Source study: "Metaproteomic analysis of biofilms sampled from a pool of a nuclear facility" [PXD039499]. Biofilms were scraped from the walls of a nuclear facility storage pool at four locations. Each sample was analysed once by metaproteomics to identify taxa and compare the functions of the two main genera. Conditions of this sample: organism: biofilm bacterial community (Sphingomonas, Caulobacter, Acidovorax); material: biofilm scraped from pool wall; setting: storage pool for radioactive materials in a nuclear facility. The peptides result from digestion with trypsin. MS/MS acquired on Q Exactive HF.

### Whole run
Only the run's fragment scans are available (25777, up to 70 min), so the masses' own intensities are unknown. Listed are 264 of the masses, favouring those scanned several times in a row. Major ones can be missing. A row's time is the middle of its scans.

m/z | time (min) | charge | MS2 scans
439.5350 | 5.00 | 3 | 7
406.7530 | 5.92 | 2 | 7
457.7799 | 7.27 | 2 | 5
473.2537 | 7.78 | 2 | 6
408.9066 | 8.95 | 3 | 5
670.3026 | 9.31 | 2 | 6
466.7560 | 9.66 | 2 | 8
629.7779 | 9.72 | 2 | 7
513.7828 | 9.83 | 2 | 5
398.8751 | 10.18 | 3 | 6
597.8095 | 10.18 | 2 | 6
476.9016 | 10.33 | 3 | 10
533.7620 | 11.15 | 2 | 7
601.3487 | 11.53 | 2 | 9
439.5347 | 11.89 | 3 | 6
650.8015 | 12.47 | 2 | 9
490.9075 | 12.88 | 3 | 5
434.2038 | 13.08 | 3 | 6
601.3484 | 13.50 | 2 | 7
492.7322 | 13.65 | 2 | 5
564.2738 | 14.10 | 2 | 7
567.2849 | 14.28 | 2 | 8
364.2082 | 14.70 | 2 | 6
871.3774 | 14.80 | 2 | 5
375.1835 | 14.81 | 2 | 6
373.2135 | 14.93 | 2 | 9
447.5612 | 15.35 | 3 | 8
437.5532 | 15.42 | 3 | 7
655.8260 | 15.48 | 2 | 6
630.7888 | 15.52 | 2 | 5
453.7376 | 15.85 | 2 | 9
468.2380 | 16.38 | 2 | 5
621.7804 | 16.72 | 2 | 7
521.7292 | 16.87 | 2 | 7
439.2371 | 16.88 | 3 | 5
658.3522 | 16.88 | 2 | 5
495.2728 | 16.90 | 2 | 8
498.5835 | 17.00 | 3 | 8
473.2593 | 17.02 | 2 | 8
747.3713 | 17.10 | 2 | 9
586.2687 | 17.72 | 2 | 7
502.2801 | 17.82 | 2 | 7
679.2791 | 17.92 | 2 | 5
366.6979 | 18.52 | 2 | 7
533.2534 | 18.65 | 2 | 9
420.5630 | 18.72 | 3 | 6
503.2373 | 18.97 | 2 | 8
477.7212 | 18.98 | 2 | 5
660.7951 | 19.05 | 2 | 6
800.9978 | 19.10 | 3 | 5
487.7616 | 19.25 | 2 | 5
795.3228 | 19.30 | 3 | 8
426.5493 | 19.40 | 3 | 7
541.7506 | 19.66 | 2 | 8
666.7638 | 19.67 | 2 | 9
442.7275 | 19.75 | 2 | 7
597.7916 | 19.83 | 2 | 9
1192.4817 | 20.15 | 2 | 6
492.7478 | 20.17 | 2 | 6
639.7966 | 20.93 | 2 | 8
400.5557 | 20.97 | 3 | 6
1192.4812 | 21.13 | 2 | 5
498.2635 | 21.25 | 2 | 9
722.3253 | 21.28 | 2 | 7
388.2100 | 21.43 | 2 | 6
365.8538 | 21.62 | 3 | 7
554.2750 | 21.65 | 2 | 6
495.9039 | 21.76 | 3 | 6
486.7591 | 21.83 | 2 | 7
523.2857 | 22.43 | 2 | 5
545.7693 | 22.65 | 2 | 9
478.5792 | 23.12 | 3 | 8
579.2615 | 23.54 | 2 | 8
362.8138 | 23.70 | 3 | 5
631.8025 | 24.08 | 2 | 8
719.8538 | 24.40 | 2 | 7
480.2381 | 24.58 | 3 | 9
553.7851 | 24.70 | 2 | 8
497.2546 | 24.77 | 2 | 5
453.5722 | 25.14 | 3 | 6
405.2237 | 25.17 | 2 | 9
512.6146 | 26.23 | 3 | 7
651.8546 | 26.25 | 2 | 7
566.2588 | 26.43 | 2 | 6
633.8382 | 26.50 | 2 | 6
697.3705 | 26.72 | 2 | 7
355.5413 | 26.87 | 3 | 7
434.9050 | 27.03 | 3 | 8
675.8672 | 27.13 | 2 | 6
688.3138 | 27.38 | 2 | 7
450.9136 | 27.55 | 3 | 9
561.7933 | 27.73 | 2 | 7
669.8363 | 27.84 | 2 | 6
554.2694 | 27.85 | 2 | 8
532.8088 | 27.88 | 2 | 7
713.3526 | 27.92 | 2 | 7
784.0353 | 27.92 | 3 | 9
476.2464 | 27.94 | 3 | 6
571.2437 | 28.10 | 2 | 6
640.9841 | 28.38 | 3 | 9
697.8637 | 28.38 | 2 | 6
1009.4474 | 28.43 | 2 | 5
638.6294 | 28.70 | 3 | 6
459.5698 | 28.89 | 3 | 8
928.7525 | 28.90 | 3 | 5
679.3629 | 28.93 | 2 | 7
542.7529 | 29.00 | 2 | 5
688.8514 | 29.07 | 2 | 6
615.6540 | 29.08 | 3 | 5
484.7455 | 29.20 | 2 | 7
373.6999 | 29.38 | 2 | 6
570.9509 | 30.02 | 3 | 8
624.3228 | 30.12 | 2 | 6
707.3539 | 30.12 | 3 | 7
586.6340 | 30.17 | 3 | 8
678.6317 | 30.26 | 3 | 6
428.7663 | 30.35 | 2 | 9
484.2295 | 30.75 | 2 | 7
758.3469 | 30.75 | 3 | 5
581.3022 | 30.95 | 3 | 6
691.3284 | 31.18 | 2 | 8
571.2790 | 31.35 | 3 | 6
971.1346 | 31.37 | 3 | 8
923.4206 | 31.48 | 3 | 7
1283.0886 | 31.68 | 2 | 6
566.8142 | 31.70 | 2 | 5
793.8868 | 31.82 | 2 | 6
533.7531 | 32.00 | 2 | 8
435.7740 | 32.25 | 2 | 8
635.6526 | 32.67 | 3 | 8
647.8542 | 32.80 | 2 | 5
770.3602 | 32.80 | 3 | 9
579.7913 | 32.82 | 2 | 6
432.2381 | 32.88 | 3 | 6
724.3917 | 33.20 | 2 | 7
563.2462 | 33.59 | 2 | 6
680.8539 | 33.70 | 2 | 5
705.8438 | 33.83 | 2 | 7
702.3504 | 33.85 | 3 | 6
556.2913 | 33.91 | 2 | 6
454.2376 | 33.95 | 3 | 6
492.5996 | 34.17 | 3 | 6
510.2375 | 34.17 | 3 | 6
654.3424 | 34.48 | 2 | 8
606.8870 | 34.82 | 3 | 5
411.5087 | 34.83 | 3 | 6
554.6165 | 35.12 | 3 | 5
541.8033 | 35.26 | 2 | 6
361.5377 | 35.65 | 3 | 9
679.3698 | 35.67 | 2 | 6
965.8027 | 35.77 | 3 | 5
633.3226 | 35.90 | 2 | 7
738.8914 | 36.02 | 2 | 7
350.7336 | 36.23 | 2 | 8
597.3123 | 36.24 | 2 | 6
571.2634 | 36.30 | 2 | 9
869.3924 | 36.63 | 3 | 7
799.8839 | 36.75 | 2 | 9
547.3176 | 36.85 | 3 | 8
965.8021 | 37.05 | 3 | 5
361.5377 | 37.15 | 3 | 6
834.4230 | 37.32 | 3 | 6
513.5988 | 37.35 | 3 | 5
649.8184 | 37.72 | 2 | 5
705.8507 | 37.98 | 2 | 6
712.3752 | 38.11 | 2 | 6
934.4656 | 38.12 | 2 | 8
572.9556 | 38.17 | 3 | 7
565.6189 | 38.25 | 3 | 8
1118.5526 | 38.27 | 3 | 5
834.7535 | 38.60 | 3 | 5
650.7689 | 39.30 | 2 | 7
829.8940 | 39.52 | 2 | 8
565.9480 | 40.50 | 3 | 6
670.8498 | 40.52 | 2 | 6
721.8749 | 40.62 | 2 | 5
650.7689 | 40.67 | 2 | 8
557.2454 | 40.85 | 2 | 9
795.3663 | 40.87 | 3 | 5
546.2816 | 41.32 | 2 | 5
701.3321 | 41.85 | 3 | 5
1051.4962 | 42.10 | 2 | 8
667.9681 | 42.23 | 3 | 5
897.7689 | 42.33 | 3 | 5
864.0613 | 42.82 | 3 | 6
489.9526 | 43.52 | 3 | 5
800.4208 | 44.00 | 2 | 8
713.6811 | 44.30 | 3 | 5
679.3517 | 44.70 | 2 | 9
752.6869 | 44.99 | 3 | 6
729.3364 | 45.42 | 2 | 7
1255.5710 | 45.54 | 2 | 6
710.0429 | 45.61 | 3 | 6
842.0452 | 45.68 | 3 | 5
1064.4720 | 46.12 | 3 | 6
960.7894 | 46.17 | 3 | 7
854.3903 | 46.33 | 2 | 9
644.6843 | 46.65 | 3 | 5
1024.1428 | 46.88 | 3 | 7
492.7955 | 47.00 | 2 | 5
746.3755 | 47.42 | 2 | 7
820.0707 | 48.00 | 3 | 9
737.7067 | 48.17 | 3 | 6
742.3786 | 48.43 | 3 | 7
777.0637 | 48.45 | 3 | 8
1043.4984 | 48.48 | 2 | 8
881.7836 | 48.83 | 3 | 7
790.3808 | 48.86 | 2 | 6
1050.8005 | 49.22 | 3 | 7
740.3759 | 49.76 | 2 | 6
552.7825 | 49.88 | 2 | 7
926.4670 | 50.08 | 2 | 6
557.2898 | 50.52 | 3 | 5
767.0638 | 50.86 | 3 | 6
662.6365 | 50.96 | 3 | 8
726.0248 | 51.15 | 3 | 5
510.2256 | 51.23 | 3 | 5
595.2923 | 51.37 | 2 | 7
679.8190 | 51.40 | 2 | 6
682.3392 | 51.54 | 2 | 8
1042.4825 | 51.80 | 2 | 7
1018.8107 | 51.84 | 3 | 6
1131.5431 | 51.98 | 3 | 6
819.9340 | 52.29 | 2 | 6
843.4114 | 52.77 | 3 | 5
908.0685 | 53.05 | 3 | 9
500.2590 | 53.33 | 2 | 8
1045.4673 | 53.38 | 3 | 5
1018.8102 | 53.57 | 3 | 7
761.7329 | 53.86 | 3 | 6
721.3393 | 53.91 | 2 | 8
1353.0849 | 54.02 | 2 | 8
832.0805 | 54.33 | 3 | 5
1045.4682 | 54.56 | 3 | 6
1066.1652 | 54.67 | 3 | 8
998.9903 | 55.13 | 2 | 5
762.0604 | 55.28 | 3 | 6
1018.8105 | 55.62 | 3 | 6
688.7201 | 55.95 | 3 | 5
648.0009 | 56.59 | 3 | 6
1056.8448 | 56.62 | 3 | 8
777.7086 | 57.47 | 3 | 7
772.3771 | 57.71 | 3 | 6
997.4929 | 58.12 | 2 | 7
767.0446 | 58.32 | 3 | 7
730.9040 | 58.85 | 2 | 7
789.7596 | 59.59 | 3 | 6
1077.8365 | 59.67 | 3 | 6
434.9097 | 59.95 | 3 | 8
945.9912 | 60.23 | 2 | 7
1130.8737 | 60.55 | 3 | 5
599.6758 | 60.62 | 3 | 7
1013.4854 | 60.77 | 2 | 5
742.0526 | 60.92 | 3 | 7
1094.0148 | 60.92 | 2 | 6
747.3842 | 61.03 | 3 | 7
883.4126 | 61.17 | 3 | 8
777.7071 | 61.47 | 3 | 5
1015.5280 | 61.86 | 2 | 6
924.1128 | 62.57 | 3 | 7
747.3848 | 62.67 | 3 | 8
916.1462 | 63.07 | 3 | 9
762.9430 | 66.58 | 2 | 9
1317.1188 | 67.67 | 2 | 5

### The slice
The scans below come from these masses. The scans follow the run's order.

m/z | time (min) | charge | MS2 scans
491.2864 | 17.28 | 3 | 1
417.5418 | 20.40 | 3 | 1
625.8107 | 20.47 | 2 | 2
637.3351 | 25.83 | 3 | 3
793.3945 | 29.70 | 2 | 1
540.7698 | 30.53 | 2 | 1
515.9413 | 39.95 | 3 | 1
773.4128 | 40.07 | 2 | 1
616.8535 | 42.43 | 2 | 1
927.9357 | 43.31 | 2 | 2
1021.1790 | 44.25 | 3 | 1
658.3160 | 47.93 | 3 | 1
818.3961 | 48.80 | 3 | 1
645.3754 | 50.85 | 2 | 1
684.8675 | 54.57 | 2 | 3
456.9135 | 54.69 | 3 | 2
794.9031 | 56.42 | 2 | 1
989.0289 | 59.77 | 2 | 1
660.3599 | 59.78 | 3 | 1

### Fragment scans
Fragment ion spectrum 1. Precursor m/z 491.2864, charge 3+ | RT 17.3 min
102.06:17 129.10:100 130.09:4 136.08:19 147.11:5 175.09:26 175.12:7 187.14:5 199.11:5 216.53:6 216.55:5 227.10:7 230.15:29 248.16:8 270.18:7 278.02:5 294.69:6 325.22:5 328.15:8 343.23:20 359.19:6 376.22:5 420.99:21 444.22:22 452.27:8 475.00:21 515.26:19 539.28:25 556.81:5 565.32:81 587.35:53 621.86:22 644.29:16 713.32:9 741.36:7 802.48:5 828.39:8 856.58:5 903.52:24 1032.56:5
Explained peaks: 102.06 Imm-E | 175.12 y1 | 230.15 b2 | 325.22 b3-H2O | 328.15 internal-PET | 343.23 b3 | 452.27 y8^2 | 556.81 y10-NH3^2 | 565.32 y10^2 | 587.35 y5 | 621.86 y11^2 | 802.48 y7 | 903.52 y8 | 1032.56 y9
Sequences that fit: {"TKLPETSKPTLTR": "99%"}

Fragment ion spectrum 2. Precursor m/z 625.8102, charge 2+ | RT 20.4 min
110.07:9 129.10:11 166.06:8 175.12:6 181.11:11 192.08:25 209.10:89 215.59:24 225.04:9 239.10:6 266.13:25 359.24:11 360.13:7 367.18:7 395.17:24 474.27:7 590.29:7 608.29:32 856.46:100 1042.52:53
Explained peaks: 110.07 Imm-H | 175.12 y1 | 181.11 a2 | 209.10 b2 | 266.13 b3 | 359.24 y3 | 395.17 b4 | 474.27 y4 | 590.29 y11^2 | 856.46 y8 | 1042.52 y10
Sequences that fit: {"AHGEPLGDDAIR": "99%"}

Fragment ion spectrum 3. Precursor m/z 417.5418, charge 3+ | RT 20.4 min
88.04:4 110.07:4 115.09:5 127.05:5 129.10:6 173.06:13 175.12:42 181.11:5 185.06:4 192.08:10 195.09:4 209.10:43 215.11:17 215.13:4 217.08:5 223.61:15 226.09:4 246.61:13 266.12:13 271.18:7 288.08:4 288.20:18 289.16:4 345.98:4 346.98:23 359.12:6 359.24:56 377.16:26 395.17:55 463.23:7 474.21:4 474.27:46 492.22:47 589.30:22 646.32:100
The same neutral mass as scan 2, at another charge and at about the same time. The peaks in common include scan 2's b2, b3, b4, y1, y3 and y4.
Explained peaks: 88.04 Imm-D | 110.07 Imm-H | 173.06 internal-GD | 175.12 y1 | 181.11 a2 | 195.09 internal-HG | 209.10 b2 | 246.61 b5^2 | 266.12 b3 | 271.18 y2-NH3 | 288.08 internal-GDD | 288.20 y2 | 359.12 internal-GDDA | 359.24 y3 | 377.16 b4-H2O | 395.17 b4 | 474.21 b5-H2O | 474.27 y4 | 492.22 b5 | 589.30 y5 | 646.32 y6
Sequences that fit: {"AHGEPLGDDAIR": "99%"}

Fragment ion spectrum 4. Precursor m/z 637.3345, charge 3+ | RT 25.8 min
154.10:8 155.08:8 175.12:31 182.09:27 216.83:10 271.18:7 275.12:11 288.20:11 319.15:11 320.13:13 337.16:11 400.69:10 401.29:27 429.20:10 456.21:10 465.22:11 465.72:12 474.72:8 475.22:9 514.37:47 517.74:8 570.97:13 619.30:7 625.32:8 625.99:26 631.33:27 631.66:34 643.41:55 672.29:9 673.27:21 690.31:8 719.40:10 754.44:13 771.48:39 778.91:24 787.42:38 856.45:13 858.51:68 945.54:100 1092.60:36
Explained peaks: 175.12 y1 | 182.09 b2-H2O | 271.18 y2-NH3 | 275.12 internal-HH | 288.20 y2 | 319.15 b3-H2O | 320.13 b3-NH3 | 337.16 b3 | 400.69 b7-H2O^2 | 401.29 y3 | 456.21 b4-H2O | 474.72 b8-NH3^2 | 475.22 b8-NH3^2 13C | 514.37 y4 | 517.74 b9-H2O^2 | 570.97 y14^3 | 631.33 precursor-H2O^3 | 631.66 precursor-NH3^3 | 643.41 y5 | 672.29 b6-H2O | 673.27 b6-NH3 | 754.44 y6-NH3 | 771.48 y6 | 778.91 y13-NH3^2 | 787.42 y13^2 | 858.51 y7 | 945.54 y8 | 1092.60 y9
Sequences that fit: {"QAHHTDKFSSQELILR": "99%"}

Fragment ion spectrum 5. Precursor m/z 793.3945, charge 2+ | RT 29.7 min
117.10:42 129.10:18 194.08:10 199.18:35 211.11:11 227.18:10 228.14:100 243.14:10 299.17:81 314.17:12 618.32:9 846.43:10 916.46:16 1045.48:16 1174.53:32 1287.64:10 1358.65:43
Explained peaks: 129.10 y1-H2O | 211.11 b2-NH3 | 228.14 b2 | 299.17 b3 | 314.17 internal-AIE | 1045.48 y9 | 1174.53 y10 | 1287.64 y11 | 1358.65 y12
Sequences that fit: {"INAIEGEIM(+15.99)HTDVK": "65%", "something else": "35%"}

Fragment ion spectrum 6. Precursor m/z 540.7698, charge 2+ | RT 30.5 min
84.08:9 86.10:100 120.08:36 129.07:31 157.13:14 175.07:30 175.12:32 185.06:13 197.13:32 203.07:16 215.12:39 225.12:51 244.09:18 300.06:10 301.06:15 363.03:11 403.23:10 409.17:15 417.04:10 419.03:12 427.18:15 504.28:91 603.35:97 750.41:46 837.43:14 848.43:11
Explained peaks: 120.08 Imm-F | 129.07 b2 | 175.07 internal-DS-CO | 175.12 y1 | 185.06 internal-DS-H2O | 203.07 internal-DS | 244.09 b3 | 403.23 y3 | 504.28 y4 | 603.35 y5 | 750.41 y6
Sequences that fit: {"AGDSFVTVER": "99%"}

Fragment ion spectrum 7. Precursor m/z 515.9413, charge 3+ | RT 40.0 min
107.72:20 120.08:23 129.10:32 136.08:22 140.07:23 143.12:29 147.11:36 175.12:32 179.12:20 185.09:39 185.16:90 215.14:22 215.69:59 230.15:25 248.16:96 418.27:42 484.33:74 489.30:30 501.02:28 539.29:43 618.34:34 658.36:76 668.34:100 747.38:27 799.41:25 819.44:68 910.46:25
Explained peaks: 129.10 y1-H2O | 147.11 y1 | 215.14 internal-LT | 230.15 y2-H2O | 248.16 y2 | 418.27 y4 | 489.30 y5 | 539.29 b5-H2O | 618.34 y6 | 658.36 y12^2 | 668.34 b6-H2O | 747.38 y7 | 910.46 b8-H2O
Sequences that fit: {"ETGLRELEEAGLTK": "99%"}

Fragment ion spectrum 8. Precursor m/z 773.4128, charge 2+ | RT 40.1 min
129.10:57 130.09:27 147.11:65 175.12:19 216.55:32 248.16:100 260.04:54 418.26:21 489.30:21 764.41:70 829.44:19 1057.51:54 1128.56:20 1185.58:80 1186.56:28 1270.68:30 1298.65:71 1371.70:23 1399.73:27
The same neutral mass as scan 7, in a different charge state and at about the same time. Recurring here: scan 7's y1, y2, y4 and y5.
Explained peaks: 129.10 y1-H2O | 130.09 y1-NH3 | 147.11 y1 | 248.16 y2 | 418.26 y4 | 489.30 y5 | 764.41 precursor-H2O^2 | 1057.51 b9 | 1128.56 b10 | 1185.58 b11 | 1298.65 b12 | 1399.73 b13
Sequences that fit: {"ETGLRELEEAGLTK": "90%"}

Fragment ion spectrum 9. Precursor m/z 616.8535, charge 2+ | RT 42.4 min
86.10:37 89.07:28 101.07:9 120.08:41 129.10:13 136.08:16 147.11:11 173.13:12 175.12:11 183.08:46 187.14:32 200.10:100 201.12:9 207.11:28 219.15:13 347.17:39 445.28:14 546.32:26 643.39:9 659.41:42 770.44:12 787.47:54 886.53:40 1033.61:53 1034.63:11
Explained peaks: 86.10 Imm-L/I | 101.07 Imm-Q | 120.08 Imm-F | 129.10 y1-H2O | 147.11 y1 | 183.08 b2-NH3 | 200.10 b2 | 347.17 b3 | 445.28 y5 | 546.32 y6 | 659.41 y7 | 770.44 y8-NH3 | 787.47 y8 | 886.53 y9 | 1033.61 y10
Sequences that fit: {"AQFVQITGAGLK": "99%"}

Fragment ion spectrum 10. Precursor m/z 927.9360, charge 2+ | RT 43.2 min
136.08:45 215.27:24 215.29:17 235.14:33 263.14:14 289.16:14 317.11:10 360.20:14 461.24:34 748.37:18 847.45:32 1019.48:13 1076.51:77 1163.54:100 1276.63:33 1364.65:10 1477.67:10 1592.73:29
Explained peaks: 136.08 Imm-Y | 235.14 a2 | 263.14 b2 | 289.16 y3 | 317.11 internal-DNS | 360.20 y4 | 461.24 y5 | 748.37 y7 | 847.45 y8 | 1019.48 y10 | 1076.51 y11 | 1163.54 y12 | 1276.63 y13 | 1477.67 b14-H2O | 1592.73 y16
Sequences that fit: {"YVDNSLSGGDVTWTAGGR": "99%"}

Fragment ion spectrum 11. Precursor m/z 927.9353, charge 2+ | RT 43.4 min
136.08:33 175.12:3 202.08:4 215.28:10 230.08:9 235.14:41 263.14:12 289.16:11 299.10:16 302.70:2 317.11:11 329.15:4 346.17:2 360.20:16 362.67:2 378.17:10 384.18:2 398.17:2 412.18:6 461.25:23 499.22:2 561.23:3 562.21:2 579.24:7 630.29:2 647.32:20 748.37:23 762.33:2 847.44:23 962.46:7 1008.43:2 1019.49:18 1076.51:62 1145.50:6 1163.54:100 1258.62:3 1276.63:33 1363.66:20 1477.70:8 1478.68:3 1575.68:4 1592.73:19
The same precursor as scan 10 and at about the same time. Recurring here: scan 10's y5, y7, y8, y10, y11, y12, y13 and y16.
Explained peaks: 136.08 Imm-Y | 175.12 y1 | 202.08 internal-NS | 230.08 internal-DN | 235.14 a2 | 263.14 b2 | 289.16 y3 | 299.10 internal-DNS-H2O | 317.11 internal-DNS | 329.15 internal-VDN | 360.20 y4 | 378.17 b3 | 461.25 y5 | 561.23 b5-H2O | 562.21 b5-NH3 | 579.24 b5 | 647.32 y6 | 748.37 y7 | 762.33 b7-NH3 | 847.44 y8 | 962.46 y9 | 1008.43 b10 | 1019.49 y10 | 1076.51 y11 | 1163.54 y12 | 1258.62 y13-H2O | 1276.63 y13 | 1363.66 y14 | 1477.70 y15 | 1592.73 y16
Sequences that fit: {"YVDNSLSGGDVTWTAGGR": "99%"}

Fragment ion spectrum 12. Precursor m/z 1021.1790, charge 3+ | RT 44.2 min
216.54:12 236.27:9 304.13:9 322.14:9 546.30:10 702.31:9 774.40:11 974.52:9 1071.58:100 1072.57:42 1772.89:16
Explained peaks: 304.13 b3-H2O | 322.14 b3 | 546.30 y5 | 774.40 y7 | 974.52 y9 | 1071.58 y10 | 1772.89 y18
Sequences that fit: {"AYSAQNLDANLKPSGSSNATPTVIDINSGR": "60%", "something else": "40%"}

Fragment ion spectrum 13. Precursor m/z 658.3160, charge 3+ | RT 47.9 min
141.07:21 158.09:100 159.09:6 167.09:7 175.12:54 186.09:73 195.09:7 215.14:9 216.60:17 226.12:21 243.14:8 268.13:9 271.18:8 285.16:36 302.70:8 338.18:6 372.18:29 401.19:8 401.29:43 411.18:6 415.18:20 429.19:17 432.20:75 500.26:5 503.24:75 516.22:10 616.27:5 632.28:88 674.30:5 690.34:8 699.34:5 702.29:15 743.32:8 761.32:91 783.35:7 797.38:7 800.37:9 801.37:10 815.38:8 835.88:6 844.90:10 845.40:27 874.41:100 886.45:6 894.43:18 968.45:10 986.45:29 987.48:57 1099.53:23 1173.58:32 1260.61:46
Explained peaks: 158.09 a2 | 159.09 Imm-W | 167.09 internal-GH-CO | 175.12 y1 | 186.09 b2 | 195.09 internal-GH | 215.14 internal-LE-CO | 216.60 y3^2 | 243.14 internal-LE | 268.13 b3-NH3 | 285.16 b3 | 372.18 internal-LEE | 411.18 internal-HSW | 415.18 y3-NH3 | 429.19 y7-NH3^2 | 432.20 y3 | 503.24 y4 | 632.28 y5 | 690.34 y11-H2O^2 | 699.34 y11^2 | 743.32 y6-H2O | 761.32 y6 | 800.37 b8 | 835.88 y14-H2O^2 | 844.90 y14^2 | 874.41 y7 | 894.43 y15^2 | 968.45 b9-H2O | 986.45 b9 | 987.48 y8 | 1099.53 b10 | 1173.58 y9 | 1260.61 y10
Sequences that fit: {"NAVSFGHSWILEEAPC(+57.02)R": "99%"}

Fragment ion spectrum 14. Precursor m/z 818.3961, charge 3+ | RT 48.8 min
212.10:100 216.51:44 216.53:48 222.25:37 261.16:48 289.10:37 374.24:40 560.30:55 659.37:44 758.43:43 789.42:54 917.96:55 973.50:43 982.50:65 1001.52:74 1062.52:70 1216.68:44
Explained peaks: 212.10 b3-H2O | 261.16 y2 | 289.10 internal-C(+57.02)Q | 374.24 y3 | 560.30 y5 | 659.37 y6 | 758.43 y7 | 917.96 y16^2 | 973.50 y17-NH3^2 | 1001.52 y9 | 1216.68 y11
Sequences that fit: {"ASATC(+57.02)QLEFNDSKGWVVGELNK": "90%"}

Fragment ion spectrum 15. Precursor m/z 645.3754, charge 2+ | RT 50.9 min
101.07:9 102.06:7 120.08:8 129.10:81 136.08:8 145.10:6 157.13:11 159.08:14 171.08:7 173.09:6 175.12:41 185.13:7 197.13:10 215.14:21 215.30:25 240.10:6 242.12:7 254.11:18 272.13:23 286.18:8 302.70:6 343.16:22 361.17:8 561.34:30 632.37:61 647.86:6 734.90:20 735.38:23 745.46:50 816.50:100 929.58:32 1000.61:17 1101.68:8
Explained peaks: 145.10 internal-TA-CO | 157.13 internal-AL-CO | 171.08 b2-H2O | 173.09 internal-TA | 175.12 y1 | 185.13 internal-AL | 197.13 internal-TL-H2O | 215.14 internal-TL | 272.13 b3-H2O | 286.18 internal-TAL | 343.16 b4-H2O | 361.17 b4 | 561.34 y5 | 632.37 y6 | 745.46 y7 | 816.50 y8 | 929.58 y9 | 1000.61 y10 | 1101.68 y11
Sequences that fit: {"STTALALATTLAR": "99%"}

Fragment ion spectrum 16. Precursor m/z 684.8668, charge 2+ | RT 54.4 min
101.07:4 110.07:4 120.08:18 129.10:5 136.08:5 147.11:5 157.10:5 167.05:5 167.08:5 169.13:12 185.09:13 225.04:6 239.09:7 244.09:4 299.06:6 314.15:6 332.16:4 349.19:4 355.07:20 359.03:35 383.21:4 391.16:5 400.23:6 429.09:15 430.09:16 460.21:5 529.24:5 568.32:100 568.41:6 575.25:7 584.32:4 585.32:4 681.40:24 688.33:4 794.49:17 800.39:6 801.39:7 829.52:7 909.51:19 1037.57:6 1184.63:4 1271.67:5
Explained peaks: 101.07 Imm-Q | 120.08 Imm-F | 157.10 a2 | 167.08 b2-H2O | 185.09 b2 | 244.09 internal-QD | 314.15 b3-H2O | 332.16 b3 | 383.21 y4-NH3 | 391.16 internal-FQD | 400.23 y4 | 460.21 b4 | 568.32 y6 | 575.25 b5 | 584.32 y11-NH3^2 | 681.40 y7 | 688.33 b6 | 794.49 y8 | 909.51 y9 | 1037.57 y10 | 1184.63 y11 | 1271.67 y12
Sequences that fit: {"PSFQDLIPAPAGR": "99%"}

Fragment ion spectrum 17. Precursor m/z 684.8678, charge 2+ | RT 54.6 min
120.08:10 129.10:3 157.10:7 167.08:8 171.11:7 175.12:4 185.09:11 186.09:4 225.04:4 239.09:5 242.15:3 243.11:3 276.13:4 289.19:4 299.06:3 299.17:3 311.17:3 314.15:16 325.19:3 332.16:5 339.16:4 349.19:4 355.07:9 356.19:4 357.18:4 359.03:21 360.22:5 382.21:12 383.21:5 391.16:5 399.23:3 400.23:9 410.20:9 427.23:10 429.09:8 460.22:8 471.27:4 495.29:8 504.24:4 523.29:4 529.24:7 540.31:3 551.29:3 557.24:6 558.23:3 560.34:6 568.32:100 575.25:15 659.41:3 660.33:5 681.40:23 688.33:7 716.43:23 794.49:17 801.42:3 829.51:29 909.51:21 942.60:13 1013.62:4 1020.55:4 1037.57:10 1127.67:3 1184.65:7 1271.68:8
Same precursor as scan 16 and at about the same time. Shared peaks include that scan's y4, y6, y7, y8, y9, y10, y11 and y12.
Explained peaks: 120.08 Imm-F | 157.10 a2 | 167.08 b2-H2O | 175.12 y1 | 185.09 b2 | 276.13 internal-FQ | 314.15 b3-H2O | 332.16 b3 | 357.18 internal-QDL | 383.21 y4-NH3 | 391.16 internal-FQD | 400.23 y4 | 460.22 b4 | 471.27 y5 | 504.24 internal-FQDL | 551.29 y6-NH3 | 557.24 b5-H2O | 558.23 b5-NH3 | 568.32 y6 | 575.25 b5 | 681.40 y7 | 688.33 b6 | 794.49 y8 | 801.42 b7 | 909.51 y9 | 1020.55 y10-NH3 | 1037.57 y10 | 1184.65 y11 | 1271.68 y12
Sequences that fit: {"PSFQDLIPAPAGR": "99%"}

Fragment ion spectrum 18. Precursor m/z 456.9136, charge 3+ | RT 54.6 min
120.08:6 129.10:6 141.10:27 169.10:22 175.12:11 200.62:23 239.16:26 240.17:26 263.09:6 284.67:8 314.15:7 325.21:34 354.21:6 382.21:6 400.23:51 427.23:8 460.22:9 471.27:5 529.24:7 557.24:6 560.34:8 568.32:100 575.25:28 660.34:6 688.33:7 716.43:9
The same neutral mass as scan 16, at another charge and at about the same time. The peaks in common include that scan's b4, b5, b6, y4 and y6.
Explained peaks: 120.08 Imm-F | 141.10 internal-PA-CO | 169.10 internal-PA | 175.12 y1 | 200.62 y4^2 | 284.67 y6^2 | 314.15 b3-H2O | 400.23 y4 | 460.22 b4 | 471.27 y5 | 557.24 b5-H2O | 568.32 y6 | 575.25 b5 | 660.34 a6 | 688.33 b6
Sequences that fit: {"PSFQDLIPAPAGR": "99%"}

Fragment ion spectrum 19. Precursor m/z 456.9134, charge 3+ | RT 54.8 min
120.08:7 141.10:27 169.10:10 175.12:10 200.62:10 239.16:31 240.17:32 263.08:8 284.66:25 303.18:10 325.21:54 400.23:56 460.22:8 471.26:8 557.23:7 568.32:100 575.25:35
The same precursor as scan 18 and at about the same time. The peaks in common include scan 18's b4, b5, y1, y4, y4^2, y5, y6 and y6^2.
Explained peaks: 120.08 Imm-F | 141.10 internal-PA-CO | 169.10 internal-PA | 175.12 y1 | 200.62 y4^2 | 284.66 y6^2 | 303.18 y3 | 400.23 y4 | 460.22 b4 | 471.26 y5 | 557.23 b5-H2O | 568.32 y6 | 575.25 b5
Sequences that fit: {"PSFQDLIPAPAGR": "99%"}

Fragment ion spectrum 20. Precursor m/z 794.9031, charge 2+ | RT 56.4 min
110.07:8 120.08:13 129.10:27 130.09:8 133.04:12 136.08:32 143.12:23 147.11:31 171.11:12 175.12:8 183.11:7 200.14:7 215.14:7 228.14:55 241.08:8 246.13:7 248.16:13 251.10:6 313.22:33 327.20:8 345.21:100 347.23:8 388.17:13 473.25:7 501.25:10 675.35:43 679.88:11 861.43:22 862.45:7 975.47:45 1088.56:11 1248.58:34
Explained peaks: 129.10 y1-H2O | 130.09 y1-NH3 | 133.04 Imm-C(cam) | 143.12 a2 | 147.11 y1 | 171.11 b2 | 200.14 a3 | 228.14 b3 | 248.16 y2 | 327.20 y3-H2O | 345.21 y3 | 388.17 internal-C(+57.02)LN | 501.25 b5 | 675.35 y6 | 861.43 y7 | 975.47 y8 | 1088.56 y9 | 1248.58 y10
Sequences that fit: {"LGGIC(+57.02)LNWGC(+57.02)IPTK": "99%"}

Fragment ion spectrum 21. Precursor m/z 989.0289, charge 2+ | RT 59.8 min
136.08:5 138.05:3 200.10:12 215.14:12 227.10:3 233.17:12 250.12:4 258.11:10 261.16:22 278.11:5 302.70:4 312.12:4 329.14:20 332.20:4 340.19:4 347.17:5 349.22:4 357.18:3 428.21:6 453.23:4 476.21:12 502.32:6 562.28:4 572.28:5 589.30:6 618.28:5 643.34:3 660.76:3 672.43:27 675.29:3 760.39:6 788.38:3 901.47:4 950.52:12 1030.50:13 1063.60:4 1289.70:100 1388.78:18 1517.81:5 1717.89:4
Explained peaks: 136.08 Imm-Y | 200.10 internal-AQ | 227.10 internal-PE | 233.17 a2 | 258.11 internal-QE | 261.16 b2 | 329.14 internal-AQE | 332.20 b3 | 340.19 internal-PEI | 347.17 internal-FAQ | 357.18 internal-QEV | 428.21 internal-AQEV | 476.21 internal-FAQE | 502.32 y4 | 572.28 b5-NH3 | 589.30 b5 | 618.28 internal-PEIYD | 672.43 y6 | 675.29 internal-PEIYDG | 950.52 y8 | 1063.60 y9 | 1289.70 y11 | 1388.78 y12 | 1517.81 y13
Sequences that fit: {"LFAQEVPEIYDGIIEIK": "99%"}

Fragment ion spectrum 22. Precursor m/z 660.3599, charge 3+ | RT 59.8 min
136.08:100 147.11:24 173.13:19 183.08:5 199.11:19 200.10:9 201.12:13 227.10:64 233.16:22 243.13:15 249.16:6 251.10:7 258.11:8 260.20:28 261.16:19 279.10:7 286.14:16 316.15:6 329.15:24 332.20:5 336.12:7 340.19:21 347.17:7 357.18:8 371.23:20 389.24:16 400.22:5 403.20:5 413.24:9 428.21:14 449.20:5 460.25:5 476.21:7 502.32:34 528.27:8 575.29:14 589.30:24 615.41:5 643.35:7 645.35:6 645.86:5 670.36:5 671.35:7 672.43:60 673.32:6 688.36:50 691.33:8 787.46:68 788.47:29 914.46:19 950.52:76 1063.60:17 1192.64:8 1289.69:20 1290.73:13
Explained peaks: 136.08 Imm-Y | 147.11 y1 | 199.11 internal-PE-CO | 200.10 internal-AQ | 227.10 internal-PE | 233.16 a2 | 243.13 internal-EI | 251.10 internal-YD-CO | 258.11 internal-QE | 260.20 y2 | 261.16 b2 | 279.10 internal-YD | 286.14 internal-DGI | 329.15 internal-AQE | 332.20 b3 | 336.12 internal-YDG | 340.19 internal-PEI | 347.17 internal-FAQ | 357.18 internal-QEV | 371.23 y3-H2O | 389.24 y3 | 413.24 internal-GIIE | 428.21 internal-AQEV | 449.20 internal-IYDG | 460.25 b4 | 476.21 internal-FAQE | 502.32 y4 | 589.30 b5 | 615.41 y5 | 645.35 y11^2 | 670.36 b6-H2O | 672.43 y6 | 688.36 b6 | 787.46 y7 | 914.46 b8 | 950.52 y8 | 1063.60 y9 | 1192.64 y10 | 1289.69 y11
Sequences that fit: {"LFAQEVPEIYDGIIEIK with an M+2 precursor": "99%"}

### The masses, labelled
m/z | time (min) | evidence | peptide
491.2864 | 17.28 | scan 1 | TKLPETSKPTLTR
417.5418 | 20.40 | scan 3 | AHGEPLGDDAIR
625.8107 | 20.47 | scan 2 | AHGEPLGDDAIR
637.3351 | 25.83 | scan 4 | QAHHTDKFSSQELILR
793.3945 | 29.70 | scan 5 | INAIEGEIM(+15.99)HTDVK (uncertain)
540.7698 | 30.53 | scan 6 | AGDSFVTVER
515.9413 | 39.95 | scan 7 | ETGLRELEEAGLTK
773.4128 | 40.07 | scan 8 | ETGLRELEEAGLTK
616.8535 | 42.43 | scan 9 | AQFVQITGAGLK
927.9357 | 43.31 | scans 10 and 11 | YVDNSLSGGDVTWTAGGR
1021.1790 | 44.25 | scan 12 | AYSAQNLDANLKPSGSSNATPTVIDINSGR (uncertain)
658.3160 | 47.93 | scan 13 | NAVSFGHSWILEEAPC(+57.02)R
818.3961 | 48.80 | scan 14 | ASATC(+57.02)QLEFNDSKGWVVGELNK
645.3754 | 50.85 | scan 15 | STTALALATTLAR
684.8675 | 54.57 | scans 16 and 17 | PSFQDLIPAPAGR
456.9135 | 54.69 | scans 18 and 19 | PSFQDLIPAPAGR
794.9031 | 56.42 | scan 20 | LGGIC(+57.02)LNWGC(+57.02)IPTK
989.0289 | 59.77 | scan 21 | LFAQEVPEIYDGIIEIK
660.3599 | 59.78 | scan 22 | LFAQEVPEIYDGIIEIK with an M+2 precursor